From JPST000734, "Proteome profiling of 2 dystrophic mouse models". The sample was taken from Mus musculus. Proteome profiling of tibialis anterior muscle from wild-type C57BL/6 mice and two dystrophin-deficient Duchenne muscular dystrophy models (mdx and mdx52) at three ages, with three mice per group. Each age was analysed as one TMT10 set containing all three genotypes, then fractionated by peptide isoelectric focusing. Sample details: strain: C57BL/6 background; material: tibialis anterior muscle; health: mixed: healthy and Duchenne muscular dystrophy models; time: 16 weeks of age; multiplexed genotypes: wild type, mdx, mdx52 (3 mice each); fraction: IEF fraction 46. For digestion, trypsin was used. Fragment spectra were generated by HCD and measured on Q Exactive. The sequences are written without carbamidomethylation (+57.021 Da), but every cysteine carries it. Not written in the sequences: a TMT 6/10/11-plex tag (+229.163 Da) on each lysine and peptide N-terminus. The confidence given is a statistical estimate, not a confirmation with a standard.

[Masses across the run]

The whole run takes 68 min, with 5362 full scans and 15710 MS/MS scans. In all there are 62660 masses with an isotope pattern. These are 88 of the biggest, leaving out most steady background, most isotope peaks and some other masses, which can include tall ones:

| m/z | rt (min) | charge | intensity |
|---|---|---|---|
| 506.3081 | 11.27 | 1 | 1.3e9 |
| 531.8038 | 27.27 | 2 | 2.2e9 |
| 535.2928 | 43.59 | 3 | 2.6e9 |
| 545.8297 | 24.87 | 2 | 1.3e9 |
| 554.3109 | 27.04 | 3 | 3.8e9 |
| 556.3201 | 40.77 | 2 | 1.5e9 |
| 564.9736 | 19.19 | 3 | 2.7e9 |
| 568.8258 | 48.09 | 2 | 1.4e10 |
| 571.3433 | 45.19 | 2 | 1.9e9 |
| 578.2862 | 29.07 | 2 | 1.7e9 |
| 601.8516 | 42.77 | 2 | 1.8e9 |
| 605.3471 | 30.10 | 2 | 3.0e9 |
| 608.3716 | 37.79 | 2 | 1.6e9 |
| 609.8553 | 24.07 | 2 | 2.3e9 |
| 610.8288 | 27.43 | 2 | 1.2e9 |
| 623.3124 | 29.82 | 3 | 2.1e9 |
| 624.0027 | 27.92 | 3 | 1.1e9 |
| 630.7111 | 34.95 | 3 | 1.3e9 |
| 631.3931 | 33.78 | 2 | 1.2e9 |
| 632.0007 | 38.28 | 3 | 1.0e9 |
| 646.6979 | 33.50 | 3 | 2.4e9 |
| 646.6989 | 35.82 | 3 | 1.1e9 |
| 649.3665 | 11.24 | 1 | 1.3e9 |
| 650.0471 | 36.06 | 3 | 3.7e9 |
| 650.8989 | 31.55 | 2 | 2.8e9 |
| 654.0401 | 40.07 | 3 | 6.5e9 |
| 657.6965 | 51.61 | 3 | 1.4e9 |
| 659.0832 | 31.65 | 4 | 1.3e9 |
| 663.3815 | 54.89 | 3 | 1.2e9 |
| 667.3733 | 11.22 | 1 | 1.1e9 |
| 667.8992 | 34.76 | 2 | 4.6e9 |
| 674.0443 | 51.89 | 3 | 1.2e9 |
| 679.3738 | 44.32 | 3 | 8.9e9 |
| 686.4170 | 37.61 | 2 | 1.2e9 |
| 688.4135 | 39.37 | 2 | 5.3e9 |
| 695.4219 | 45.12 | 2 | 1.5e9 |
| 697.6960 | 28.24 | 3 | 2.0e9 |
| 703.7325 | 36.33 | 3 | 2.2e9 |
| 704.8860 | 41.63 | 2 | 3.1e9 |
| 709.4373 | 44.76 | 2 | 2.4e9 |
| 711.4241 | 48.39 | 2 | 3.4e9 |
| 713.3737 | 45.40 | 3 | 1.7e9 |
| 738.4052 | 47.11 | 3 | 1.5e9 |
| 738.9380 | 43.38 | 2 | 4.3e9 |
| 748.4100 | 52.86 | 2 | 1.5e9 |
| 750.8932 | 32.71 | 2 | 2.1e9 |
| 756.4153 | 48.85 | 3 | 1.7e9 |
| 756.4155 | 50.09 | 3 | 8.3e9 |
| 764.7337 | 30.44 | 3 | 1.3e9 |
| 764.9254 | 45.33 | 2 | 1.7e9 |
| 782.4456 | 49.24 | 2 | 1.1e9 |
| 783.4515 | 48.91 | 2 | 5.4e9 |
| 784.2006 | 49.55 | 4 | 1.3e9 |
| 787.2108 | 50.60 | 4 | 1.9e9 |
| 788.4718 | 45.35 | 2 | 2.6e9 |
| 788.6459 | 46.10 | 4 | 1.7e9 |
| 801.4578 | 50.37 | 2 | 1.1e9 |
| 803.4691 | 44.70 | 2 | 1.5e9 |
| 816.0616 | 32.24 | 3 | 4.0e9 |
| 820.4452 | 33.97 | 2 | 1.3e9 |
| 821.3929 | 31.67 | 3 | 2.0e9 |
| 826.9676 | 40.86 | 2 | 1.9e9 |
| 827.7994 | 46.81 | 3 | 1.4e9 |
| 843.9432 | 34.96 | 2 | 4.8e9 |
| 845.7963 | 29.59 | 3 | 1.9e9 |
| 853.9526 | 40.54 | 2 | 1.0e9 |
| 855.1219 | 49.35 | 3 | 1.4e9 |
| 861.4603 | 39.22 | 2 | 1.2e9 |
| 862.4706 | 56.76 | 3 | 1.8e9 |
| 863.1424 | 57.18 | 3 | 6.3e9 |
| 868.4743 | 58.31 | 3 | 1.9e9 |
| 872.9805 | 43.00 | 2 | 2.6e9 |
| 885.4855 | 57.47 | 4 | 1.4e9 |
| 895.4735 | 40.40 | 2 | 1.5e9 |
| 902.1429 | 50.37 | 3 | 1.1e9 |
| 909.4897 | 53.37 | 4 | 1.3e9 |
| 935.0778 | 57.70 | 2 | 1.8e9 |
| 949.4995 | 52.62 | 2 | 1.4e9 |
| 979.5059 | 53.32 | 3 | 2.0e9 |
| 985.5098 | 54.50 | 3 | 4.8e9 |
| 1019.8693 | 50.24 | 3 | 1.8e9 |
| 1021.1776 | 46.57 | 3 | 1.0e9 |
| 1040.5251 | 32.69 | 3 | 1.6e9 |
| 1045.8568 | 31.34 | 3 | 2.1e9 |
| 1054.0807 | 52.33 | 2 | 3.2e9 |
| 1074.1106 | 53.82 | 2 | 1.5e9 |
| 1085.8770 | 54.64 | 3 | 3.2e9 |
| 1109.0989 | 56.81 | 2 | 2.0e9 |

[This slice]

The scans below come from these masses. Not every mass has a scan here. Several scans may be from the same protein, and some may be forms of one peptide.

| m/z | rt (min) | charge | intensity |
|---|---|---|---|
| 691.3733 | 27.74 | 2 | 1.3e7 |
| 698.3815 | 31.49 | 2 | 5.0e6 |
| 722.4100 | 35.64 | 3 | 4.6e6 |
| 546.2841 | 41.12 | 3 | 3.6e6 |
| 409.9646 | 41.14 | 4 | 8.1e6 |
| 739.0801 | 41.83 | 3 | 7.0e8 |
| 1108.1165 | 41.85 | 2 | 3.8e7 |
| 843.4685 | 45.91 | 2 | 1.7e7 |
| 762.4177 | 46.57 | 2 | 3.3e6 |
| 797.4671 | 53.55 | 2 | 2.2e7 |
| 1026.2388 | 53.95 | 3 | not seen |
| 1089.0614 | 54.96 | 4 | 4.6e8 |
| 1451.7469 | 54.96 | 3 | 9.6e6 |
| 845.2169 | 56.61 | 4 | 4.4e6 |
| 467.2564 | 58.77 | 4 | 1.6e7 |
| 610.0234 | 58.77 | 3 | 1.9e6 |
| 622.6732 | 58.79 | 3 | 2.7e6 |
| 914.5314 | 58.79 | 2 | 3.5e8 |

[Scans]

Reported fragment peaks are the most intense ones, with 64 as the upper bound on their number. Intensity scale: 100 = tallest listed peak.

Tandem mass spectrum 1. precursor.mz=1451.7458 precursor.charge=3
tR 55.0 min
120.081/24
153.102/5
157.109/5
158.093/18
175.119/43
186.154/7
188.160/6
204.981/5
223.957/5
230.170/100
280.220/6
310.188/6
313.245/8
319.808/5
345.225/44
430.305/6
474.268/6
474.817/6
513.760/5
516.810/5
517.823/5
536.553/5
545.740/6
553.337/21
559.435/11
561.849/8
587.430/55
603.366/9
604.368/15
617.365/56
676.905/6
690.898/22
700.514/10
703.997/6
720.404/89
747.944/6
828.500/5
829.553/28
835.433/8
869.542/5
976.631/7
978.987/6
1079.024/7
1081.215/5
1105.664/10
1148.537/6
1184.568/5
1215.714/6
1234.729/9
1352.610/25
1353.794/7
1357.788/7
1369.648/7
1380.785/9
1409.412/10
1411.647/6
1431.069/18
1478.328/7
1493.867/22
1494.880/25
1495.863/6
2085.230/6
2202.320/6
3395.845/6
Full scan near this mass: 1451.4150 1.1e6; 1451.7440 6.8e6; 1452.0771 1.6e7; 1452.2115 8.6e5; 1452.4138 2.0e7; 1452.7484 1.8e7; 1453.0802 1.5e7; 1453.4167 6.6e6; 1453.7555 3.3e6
Peak assignments:
| m/z | ion |
|---|---|
| 175.119 | y1 |
| 345.225 | y3 |
| 474.268 | y4 |
| 720.404 | y6 |
| 835.433 | y7 |
| 1184.568 | y10 |
| 1369.648 | y12 |
| 1079.024 | y17++ |
| 587.430 | b1 |
| 700.514 | b2 |
| 829.553 | b3 |
| 976.631 | b4 |
| 1105.664 | b5 |
| 553.337 | b5++ |
| 617.365 | b6++ |
| 1380.785 | b7 |
| 690.898 | b7++ |
| 1493.867 | b8 |
| 157.109 | y1-H2O |
| 158.093 | y1-NH3 |
| 1352.610 | y12-NH3 |
| 1215.714 | b6-H2O |
| 559.435 | a1 |
| 120.081 | Imm-F |
| 230.170 | whole tag |
| 1494.880 | b8 isotope |
Interpretation: KIEFEQFLPM[+15.9949]M[+15.9949]QAISNNKDQGGYEDFVEGLR
Probability: 99%
Protein: Myosin light chain 1/3, skeletal muscle isoform (Myl1, P05977)

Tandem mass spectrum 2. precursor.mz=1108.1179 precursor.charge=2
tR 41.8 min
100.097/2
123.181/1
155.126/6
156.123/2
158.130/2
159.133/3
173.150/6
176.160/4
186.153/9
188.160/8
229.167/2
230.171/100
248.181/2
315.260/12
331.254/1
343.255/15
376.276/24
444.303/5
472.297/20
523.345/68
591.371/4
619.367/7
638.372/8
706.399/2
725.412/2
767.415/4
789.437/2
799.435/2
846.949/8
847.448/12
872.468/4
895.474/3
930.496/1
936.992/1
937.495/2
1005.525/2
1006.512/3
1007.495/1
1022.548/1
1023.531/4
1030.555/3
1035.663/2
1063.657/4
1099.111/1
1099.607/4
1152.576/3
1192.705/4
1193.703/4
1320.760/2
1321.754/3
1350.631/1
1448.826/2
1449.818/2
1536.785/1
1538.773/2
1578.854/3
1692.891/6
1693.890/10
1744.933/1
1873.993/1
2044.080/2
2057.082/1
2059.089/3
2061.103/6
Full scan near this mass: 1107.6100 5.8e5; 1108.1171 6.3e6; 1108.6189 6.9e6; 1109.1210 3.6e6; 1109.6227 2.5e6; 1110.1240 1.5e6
Peak assignments:
| m/z | ion |
|---|---|
| 376.276 | y1 |
| 523.345 | y2 |
| 638.372 | y3 |
| 767.415 | y4 |
| 895.474 | y5 |
| 1023.531 | y6 |
| 1152.576 | y7 |
| 872.468 | y10++ |
| 936.992 | y11++ |
| 343.255 | b1 |
| 472.297 | b2 |
| 619.367 | b3 |
| 706.399 | b4 |
| 1063.657 | b5 |
| 1192.705 | b6 |
| 1320.760 | b7 |
| 1448.826 | b8 |
| 789.437 | b9++ |
| 1692.891 | b10 |
| 846.949 | b10++ |
| 1005.525 | y6-H2O |
| 1006.512 | y6-NH3 |
| 1578.854 | y9-H2O |
| 315.260 | a1 |
| 444.303 | a2 |
| 591.371 | a3 |
| 1035.663 | a5 |
| 1099.111 | p-H2O++ |
| 1099.607 | p-NH3++ |
| 230.171 | whole tag |
| 847.448 | b10++ isotope |
| 937.495 | y11++ isotope |
| 1193.703 | b6 isotope |
| 1321.754 | b7 isotope |
| 1449.818 | b8 isotope |
| 1693.890 | b10 isotope |
Interpretation: IEFSKEQQEDFK
Probability: 99%
Protein: Myosin light chain 1/3, skeletal muscle isoform (Myl1, P05977)

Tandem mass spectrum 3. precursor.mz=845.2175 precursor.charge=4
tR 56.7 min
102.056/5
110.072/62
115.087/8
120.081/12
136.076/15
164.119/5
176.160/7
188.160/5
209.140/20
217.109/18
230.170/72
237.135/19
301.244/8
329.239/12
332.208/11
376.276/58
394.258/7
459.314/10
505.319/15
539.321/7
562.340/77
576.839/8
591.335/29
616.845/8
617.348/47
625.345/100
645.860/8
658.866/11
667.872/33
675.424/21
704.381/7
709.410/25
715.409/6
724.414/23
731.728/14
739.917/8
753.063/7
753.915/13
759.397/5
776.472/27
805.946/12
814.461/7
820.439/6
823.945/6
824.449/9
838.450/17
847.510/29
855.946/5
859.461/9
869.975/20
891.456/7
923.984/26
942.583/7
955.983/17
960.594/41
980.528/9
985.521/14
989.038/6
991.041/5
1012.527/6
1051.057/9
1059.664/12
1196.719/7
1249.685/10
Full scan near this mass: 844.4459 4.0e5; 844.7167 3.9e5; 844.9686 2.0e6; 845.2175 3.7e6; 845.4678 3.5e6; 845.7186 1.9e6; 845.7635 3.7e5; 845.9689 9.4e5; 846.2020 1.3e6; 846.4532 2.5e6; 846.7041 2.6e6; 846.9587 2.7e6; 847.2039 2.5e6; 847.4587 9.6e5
Peak assignments:
| m/z | ion |
|---|---|
| 376.276 | y1 |
| 505.319 | y2 |
| 562.340 | y3 |
| 675.424 | y4 |
| 776.472 | y5 |
| 847.510 | y6 |
| 960.594 | y7 |
| 1059.664 | y8 |
| 1196.719 | y9 |
| 329.239 | b1 |
| 591.335 | b3 |
| 539.321 | b5++ |
| 1249.685 | b7 |
| 625.345 | b7++ |
| 704.381 | b9++ |
| 753.915 | b10++ |
| 855.946 | b12++ |
| 891.456 | b13++ |
| 955.983 | b14++ |
| 1012.527 | b15++ |
| 942.583 | y7-H2O |
| 301.244 | a1 |
| 209.140 | internal-HV-CO |
| 237.135 | internal-HV |
| 102.056 | Imm-E |
| 110.072 | Imm-H |
| 120.081 | Imm-F |
| 230.170 | whole tag |
Interpretation: VFDKEGN[+0.9840]GTVM[+15.9949]GAELRHVLATLGEK isolated at M+2
Probability: 90%
Protein: Myosin light chain 1/3, skeletal muscle isoform (Myl1, P05977)

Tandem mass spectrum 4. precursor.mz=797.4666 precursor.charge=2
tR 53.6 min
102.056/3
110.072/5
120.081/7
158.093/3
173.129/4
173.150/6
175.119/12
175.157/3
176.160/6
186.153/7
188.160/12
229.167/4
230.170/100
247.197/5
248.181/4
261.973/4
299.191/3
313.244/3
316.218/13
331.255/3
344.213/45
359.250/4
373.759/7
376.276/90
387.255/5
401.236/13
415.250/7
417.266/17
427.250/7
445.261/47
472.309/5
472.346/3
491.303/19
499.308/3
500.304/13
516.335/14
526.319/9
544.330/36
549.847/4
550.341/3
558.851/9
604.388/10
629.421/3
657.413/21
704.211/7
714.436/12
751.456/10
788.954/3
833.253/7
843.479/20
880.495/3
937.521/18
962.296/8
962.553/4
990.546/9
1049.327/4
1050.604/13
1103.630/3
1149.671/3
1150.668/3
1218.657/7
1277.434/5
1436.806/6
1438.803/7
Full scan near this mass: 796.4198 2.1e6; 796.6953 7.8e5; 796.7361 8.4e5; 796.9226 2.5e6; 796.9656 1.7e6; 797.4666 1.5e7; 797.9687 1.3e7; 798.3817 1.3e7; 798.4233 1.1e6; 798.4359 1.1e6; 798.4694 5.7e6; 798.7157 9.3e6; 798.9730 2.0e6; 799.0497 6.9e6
Peak assignments:
| m/z | ion |
|---|---|
| 376.276 | y1 |
| 491.303 | y2 |
| 604.388 | y3 |
| 751.456 | y4 |
| 880.495 | y5 |
| 937.521 | y6 |
| 1050.604 | y7 |
| 1149.671 | y8 |
| 344.213 | b1 |
| 445.261 | b2 |
| 544.330 | b3 |
| 657.413 | b4 |
| 714.436 | b5 |
| 843.479 | b6 |
| 990.546 | b7 |
| 1103.630 | b8 |
| 1218.657 | b9 |
| 359.250 | y1-NH3 |
| 427.250 | b2-H2O |
| 526.319 | b3-H2O |
| 316.218 | a1 |
| 417.266 | a2 |
| 516.335 | a3 |
| 629.421 | a4 |
| 962.553 | a7 |
| 788.954 | p-NH3++ |
| 102.056 | Imm-E |
| 120.081 | Imm-F |
| 230.170 | whole tag |
| 1150.668 | y8 isotope |
Interpretation: NTVLGEFIDK
Probability: 99%
Protein: Pyridoxal phosphate phosphatase PHOSPHO2 (Phospho2, Q9D9M5)

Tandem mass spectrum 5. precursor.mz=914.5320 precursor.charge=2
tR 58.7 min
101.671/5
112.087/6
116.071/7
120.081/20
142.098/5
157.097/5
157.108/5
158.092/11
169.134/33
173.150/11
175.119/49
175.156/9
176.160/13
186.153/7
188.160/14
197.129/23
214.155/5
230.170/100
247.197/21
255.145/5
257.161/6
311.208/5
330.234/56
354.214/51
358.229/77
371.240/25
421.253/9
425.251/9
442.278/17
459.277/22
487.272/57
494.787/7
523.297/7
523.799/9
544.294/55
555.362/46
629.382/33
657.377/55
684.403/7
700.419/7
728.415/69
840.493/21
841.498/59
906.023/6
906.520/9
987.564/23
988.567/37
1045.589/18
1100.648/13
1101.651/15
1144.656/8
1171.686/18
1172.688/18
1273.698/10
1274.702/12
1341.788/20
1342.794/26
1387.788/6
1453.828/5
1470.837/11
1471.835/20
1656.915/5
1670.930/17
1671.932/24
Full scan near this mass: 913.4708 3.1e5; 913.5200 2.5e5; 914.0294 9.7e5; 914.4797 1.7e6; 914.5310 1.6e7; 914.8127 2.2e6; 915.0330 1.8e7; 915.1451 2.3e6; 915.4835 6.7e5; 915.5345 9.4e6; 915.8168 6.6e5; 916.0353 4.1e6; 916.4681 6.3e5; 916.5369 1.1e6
Peak assignments:
| m/z | ion |
|---|---|
| 175.119 | y1 |
| 371.240 | y3 |
| 442.278 | y4 |
| 555.362 | y5 |
| 684.403 | y6 |
| 840.493 | y8 |
| 987.564 | y9 |
| 1100.648 | y10 |
| 1171.686 | y11 |
| 1341.788 | y13 |
| 1470.837 | y14 |
| 358.229 | b1 |
| 487.272 | b2 |
| 544.294 | b3 |
| 657.377 | b4 |
| 728.415 | b5 |
| 841.498 | b6 |
| 988.567 | b7 |
| 1045.589 | b8 |
| 1144.656 | b9 |
| 1273.698 | b10 |
| 157.108 | y1-H2O |
| 158.092 | y1-NH3 |
| 257.161 | y2-NH3 |
| 354.214 | y3-NH3 |
| 425.251 | y4-NH3 |
| 330.234 | a1 |
| 459.277 | a2 |
| 629.382 | a4 |
| 700.419 | a5 |
| 906.023 | p-NH3++ |
| 157.097 | internal-GV |
| 169.134 | internal-PV-CO |
| 197.129 | internal-PV |
| 112.087 | Imm-R-NH3 |
| 120.081 | Imm-F |
| 230.170 | whole tag |
| 906.520 | p-NH3++ isotope |
| 1101.651 | y10 isotope |
| 1172.688 | y11 isotope |
| 1274.702 | b10 isotope |
| 1342.794 | y13 isotope |
Interpretation: QEGLALFGVELAPVR
Probability: 99%
Protein: Pre-B-cell leukemia transcription factor-interacting protein 1 (Pbxip1, Q3TVI8)

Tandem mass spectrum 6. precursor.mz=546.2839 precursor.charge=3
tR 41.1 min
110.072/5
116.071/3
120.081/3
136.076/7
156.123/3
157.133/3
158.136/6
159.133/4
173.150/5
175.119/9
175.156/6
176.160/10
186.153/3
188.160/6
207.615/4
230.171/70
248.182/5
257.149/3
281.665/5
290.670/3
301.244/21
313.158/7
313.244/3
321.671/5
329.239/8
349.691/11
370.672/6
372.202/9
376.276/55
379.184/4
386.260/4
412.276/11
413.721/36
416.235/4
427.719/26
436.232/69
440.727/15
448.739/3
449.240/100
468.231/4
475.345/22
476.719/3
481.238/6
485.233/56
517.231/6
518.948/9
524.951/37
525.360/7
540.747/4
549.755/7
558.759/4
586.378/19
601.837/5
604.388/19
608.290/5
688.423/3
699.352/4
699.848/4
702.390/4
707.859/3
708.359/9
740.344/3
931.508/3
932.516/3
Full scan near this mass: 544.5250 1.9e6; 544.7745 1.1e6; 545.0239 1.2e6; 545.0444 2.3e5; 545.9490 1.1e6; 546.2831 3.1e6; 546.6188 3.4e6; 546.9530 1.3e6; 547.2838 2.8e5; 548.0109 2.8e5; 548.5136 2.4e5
Peak assignments:
| m/z | ion |
|---|---|
| 376.276 | y1 |
| 475.345 | y2 |
| 321.671 | y3++ |
| 379.184 | y4++ |
| 329.239 | b1 |
| 313.158 | y3-NH3++ |
| 370.672 | y4-NH3++ |
| 412.276 | b2-CH4SO |
| 525.360 | b3-CH4SO |
| 688.423 | b4-CH4SO |
| 931.508 | b6-CH4SO |
| 301.244 | a1 |
| 524.951 | p-CH4SO+++ |
| 136.076 | Imm-Y |
| 230.171 | whole tag |
| 932.516 | b6-CH4SO isotope |
Interpretation: VM[+15.9949]IYQDEVK, carrying a calcium ion in place of two protons (+37.947 Da) at an undetermined site
Probability: 90%
Protein: Caveolae-associated protein 1 (Cavin1, O54724)

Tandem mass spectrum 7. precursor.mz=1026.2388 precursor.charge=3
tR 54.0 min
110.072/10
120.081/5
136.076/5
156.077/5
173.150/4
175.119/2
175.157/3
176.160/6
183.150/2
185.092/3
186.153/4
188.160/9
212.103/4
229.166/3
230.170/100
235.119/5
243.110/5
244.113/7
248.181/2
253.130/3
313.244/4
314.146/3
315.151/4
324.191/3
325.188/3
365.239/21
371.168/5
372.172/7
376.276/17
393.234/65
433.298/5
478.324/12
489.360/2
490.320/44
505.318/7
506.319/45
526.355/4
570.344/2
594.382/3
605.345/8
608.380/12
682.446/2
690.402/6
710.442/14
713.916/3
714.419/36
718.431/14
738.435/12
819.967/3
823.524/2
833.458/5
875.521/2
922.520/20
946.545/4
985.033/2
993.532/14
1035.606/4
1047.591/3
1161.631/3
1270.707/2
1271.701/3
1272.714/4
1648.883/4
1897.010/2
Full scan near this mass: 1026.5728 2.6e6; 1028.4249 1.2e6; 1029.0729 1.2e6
Peak assignments:
| m/z | ion |
|---|---|
| 376.276 | y1 |
| 433.298 | y2 |
| 490.320 | y3 |
| 605.345 | y4 |
| 718.431 | y5 |
| 833.458 | y6 |
| 946.545 | y7 |
| 1047.591 | y8 |
| 1161.631 | y9 |
| 1648.883 | y13 |
| 393.234 | b1 |
| 506.319 | b2 |
| 690.402 | b4 |
| 608.380 | b7++ |
| 714.419 | b9++ |
| 819.967 | b11++ |
| 365.239 | a1 |
| 478.324 | a2 |
| 185.092 | internal-PS |
| 212.103 | internal-PN |
| 325.188 | internal-PNL |
| 526.355 | internal-PAK |
| 570.344 | internal-KPD |
| 710.442 | internal-PSPAK |
| 738.435 | internal-PAKPD |
| 136.076 | Imm-Y |
| 230.170 | whole tag |
Interpretation: YLPSPAKPDPNLYNTLDLN[+0.9840]GGK isolated at M+1
Probability: 90%
Protein: Band 3 anion transport protein (Slc4a1, P04919)

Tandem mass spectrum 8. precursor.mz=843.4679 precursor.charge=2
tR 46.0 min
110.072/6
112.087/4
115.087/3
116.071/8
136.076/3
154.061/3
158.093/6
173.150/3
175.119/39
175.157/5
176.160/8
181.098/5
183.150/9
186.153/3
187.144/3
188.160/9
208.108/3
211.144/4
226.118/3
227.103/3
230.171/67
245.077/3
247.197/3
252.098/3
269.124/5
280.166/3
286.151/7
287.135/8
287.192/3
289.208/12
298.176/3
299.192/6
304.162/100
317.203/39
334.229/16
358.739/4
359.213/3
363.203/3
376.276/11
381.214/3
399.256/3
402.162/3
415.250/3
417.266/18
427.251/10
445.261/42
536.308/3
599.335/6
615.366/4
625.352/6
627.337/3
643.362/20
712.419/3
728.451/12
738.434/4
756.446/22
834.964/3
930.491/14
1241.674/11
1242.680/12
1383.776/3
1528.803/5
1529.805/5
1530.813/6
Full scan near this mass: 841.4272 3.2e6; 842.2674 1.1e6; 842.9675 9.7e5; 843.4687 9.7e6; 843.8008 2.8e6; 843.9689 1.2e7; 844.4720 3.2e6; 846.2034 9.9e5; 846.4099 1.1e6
Peak assignments:
| m/z | ion |
|---|---|
| 175.119 | y1 |
| 304.162 | y2 |
| 930.491 | y8 |
| 1241.674 | y11 |
| 317.203 | b1 |
| 445.261 | b2 |
| 643.362 | b4 |
| 756.446 | b5 |
| 158.093 | y1-NH3 |
| 286.151 | y2-H2O |
| 287.135 | y2-NH3 |
| 402.162 | y3-NH3 |
| 427.251 | b2-H2O |
| 625.352 | b4-H2O |
| 738.434 | b5-H2O |
| 289.208 | a1 |
| 417.266 | a2 |
| 615.366 | a4 |
| 728.451 | a5 |
| 183.150 | internal-LP-CO |
| 211.144 | internal-LP |
| 226.118 | internal-QP |
| 245.077 | internal-DE |
| 280.166 | internal-PIS-H2O |
| 298.176 | internal-PIS |
| 627.337 | internal-PISTID |
| 112.087 | Imm-R-NH3 |
| 230.171 | whole tag |
| 1242.680 | y11 isotope |
Interpretation: SQPTLPISTIDER
Probability: 99%
Protein: Lymphocyte-specific protein 1 (Lsp1, P19973)

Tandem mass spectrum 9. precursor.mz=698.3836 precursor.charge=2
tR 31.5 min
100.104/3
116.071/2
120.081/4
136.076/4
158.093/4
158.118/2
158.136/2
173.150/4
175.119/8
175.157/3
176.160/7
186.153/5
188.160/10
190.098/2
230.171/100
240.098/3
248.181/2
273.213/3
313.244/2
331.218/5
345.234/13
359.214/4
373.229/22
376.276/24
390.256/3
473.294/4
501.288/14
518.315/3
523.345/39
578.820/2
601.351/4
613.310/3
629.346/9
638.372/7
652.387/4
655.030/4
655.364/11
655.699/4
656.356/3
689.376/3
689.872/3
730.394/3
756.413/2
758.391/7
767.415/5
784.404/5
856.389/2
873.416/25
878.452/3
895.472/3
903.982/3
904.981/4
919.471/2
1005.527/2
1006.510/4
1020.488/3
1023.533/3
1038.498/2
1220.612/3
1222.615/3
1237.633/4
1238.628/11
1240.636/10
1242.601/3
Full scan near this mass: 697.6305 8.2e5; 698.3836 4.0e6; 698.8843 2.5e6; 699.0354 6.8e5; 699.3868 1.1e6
Relative to scan 2, this peptide measures about 819.47 Da lighter. Recurring here: that scan's y1, y2, y3, y4, y5 and y6. Shifted by that mass: that scan's b6 to 373.229 (b1 here), b7 to 501.288 (b2 here), b8 to 629.346 (b3 here), b10 to 873.416 (b5 here).
Peak assignments:
| m/z | ion |
|---|---|
| 376.276 | y1 |
| 523.345 | y2 |
| 638.372 | y3 |
| 767.415 | y4 |
| 895.472 | y5 |
| 1023.533 | y6 |
| 373.229 | b1 |
| 501.288 | b2 |
| 629.346 | b3 |
| 758.391 | b4 |
| 873.416 | b5 |
| 1020.488 | b6 |
| 878.452 | y5-NH3 |
| 1005.527 | y6-H2O |
| 1006.510 | y6-NH3 |
| 856.389 | b5-NH3 |
| 345.234 | a1 |
| 473.294 | a2 |
| 601.351 | a3 |
| 730.394 | a4 |
| 689.376 | p-H2O++ |
| 689.872 | p-NH3++ |
| 120.081 | Imm-F |
| 230.171 | whole tag |
Interpretation: E[+14.0157]QQEDFK
Probability: 90%
Protein: Myosin light chain 1/3, skeletal muscle isoform (Myl1, P05977)

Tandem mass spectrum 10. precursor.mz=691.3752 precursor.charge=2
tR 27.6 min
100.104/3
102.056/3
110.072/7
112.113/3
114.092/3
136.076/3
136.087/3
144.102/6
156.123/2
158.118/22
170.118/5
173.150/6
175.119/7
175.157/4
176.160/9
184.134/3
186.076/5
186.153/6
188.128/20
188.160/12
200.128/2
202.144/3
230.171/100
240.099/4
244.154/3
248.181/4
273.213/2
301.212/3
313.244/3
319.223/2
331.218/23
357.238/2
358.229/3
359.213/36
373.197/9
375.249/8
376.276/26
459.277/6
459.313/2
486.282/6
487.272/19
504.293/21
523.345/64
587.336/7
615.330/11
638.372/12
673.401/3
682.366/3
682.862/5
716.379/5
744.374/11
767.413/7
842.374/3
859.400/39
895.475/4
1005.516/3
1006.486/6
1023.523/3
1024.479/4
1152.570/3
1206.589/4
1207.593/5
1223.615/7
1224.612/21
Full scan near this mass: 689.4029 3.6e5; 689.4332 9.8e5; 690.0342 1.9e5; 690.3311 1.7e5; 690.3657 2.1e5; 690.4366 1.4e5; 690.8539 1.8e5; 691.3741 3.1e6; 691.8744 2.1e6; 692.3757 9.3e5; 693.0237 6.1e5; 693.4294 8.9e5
Against scan 9, the neutral mass is about 14.02 Da lighter. The peaks in common include that scan's y1, y2, y3, y4, y5 and y6. Shifted by that mass: that scan's b1 to 359.213, b2 to 487.272, b3 to 615.330, b4 to 744.374, b5 to 859.400.
Peak assignments:
| m/z | ion |
|---|---|
| 376.276 | y1 |
| 523.345 | y2 |
| 638.372 | y3 |
| 767.413 | y4 |
| 895.475 | y5 |
| 1023.523 | y6 |
| 359.213 | b1 |
| 487.272 | b2 |
| 615.330 | b3 |
| 744.374 | b4 |
| 859.400 | b5 |
| 1005.516 | y6-H2O |
| 842.374 | b5-NH3 |
| 331.218 | a1 |
| 459.277 | a2 |
| 587.336 | a3 |
| 716.379 | a4 |
| 682.366 | p-H2O++ |
| 682.862 | p-NH3++ |
| 102.056 | Imm-E |
| 230.171 | whole tag |
Interpretation: EQQEDFK
Probability: 99%
Protein: Myosin light chain 1/3, skeletal muscle isoform (Myl1, P05977)

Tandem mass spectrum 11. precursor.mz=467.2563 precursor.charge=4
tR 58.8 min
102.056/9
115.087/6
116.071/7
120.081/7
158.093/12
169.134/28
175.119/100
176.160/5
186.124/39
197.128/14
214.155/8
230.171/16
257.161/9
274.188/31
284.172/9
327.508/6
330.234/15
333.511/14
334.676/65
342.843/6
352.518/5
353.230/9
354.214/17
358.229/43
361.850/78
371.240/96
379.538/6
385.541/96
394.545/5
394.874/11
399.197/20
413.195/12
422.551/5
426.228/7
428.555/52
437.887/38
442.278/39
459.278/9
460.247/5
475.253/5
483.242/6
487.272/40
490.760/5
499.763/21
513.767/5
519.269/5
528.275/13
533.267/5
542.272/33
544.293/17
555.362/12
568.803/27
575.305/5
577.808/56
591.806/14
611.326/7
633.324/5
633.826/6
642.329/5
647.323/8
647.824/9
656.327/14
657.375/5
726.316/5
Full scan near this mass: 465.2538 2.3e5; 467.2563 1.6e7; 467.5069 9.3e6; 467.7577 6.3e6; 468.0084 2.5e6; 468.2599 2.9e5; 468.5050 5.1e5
Against scan 5, the neutral mass is about 37.95 Da heavier. Shared peaks include scan 5's b1, b2, b3, b4, y1, y3, y4 and y5.
Peak assignments:
| m/z | ion |
|---|---|
| 175.119 | y1 |
| 274.188 | y2 |
| 371.240 | y3 |
| 186.124 | y3++ |
| 442.278 | y4 |
| 555.362 | y5 |
| 358.229 | b1 |
| 487.272 | b2 |
| 544.293 | b3 |
| 657.375 | b4 |
| 158.093 | y1-NH3 |
| 257.161 | y2-NH3 |
| 353.230 | y3-H2O |
| 354.214 | y3-NH3 |
| 330.234 | a1 |
| 459.278 | a2 |
| 102.056 | Imm-E |
| 120.081 | Imm-F |
| 230.171 | whole tag |
Interpretation: QEGLALFGVELAPVR, carrying a calcium ion in place of two protons (+37.947 Da) at an undetermined site
Probability: 90%
Protein: Pre-B-cell leukemia transcription factor-interacting protein 1 (Pbxip1, Q3TVI8)

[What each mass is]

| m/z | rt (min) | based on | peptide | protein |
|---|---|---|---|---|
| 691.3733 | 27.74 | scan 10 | EQQEDFK | Myl1 |
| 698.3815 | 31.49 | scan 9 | E[+14.0157]QQEDFK | Myl1 |
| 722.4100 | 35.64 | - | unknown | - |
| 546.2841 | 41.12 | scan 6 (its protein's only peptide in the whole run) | VM[+15.9949]IYQDEVK plus a calcium ion in place of two protons (+37.947 Da), site not determined | Cavin1 (rests on one peptide) |
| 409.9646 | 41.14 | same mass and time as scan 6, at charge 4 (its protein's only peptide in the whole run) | VM[+15.9949]IYQDEVK, carrying a calcium ion in place of two protons (+37.947 Da) at an undetermined site | Cavin1 (rests on one peptide) |
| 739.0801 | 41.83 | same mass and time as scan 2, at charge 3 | IEFSKEQQEDFK | Myl1 |
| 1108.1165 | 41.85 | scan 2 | IEFSKEQQEDFK | Myl1 |
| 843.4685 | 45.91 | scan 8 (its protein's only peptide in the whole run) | SQPTLPISTIDER | Lsp1 (rests on one peptide) |
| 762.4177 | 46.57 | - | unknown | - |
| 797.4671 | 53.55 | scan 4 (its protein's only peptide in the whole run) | NTVLGEFIDK | Phospho2 (rests on one peptide) |
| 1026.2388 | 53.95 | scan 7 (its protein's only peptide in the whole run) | YLPSPAKPDPNLYNTLDLN[+0.9840]GGK isolated at M+1 | Slc4a1 (rests on one peptide) |
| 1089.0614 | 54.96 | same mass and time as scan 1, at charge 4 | KIEFEQFLPM[+15.9949]M[+15.9949]QAISNNKDQGGYEDFVEGLR | Myl1 |
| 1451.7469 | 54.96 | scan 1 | KIEFEQFLPM[+15.9949]M[+15.9949]QAISNNKDQGGYEDFVEGLR | Myl1 |
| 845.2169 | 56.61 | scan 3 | VFDKEGN[+0.9840]GTVM[+15.9949]GAELRHVLATLGEK isolated at M+2 | Myl1 |
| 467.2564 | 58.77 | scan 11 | QEGLALFGVELAPVR + a calcium ion in place of two protons (+37.947 Da) (site open) | Pbxip1 |
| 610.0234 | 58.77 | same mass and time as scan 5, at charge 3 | QEGLALFGVELAPVR | Pbxip1 |
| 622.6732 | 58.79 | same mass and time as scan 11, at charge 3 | QEGLALFGVELAPVR plus a calcium ion in place of two protons (+37.947 Da), site not determined | Pbxip1 |
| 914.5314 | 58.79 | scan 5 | QEGLALFGVELAPVR | Pbxip1 |

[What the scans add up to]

- Scans 1, 2, 3, 9 and 10: 4 peptides of Myosin light chain 1/3, skeletal muscle isoform (Myl1, P05977). These scans cover residues 39-50 and 101-156 of its 188 residues.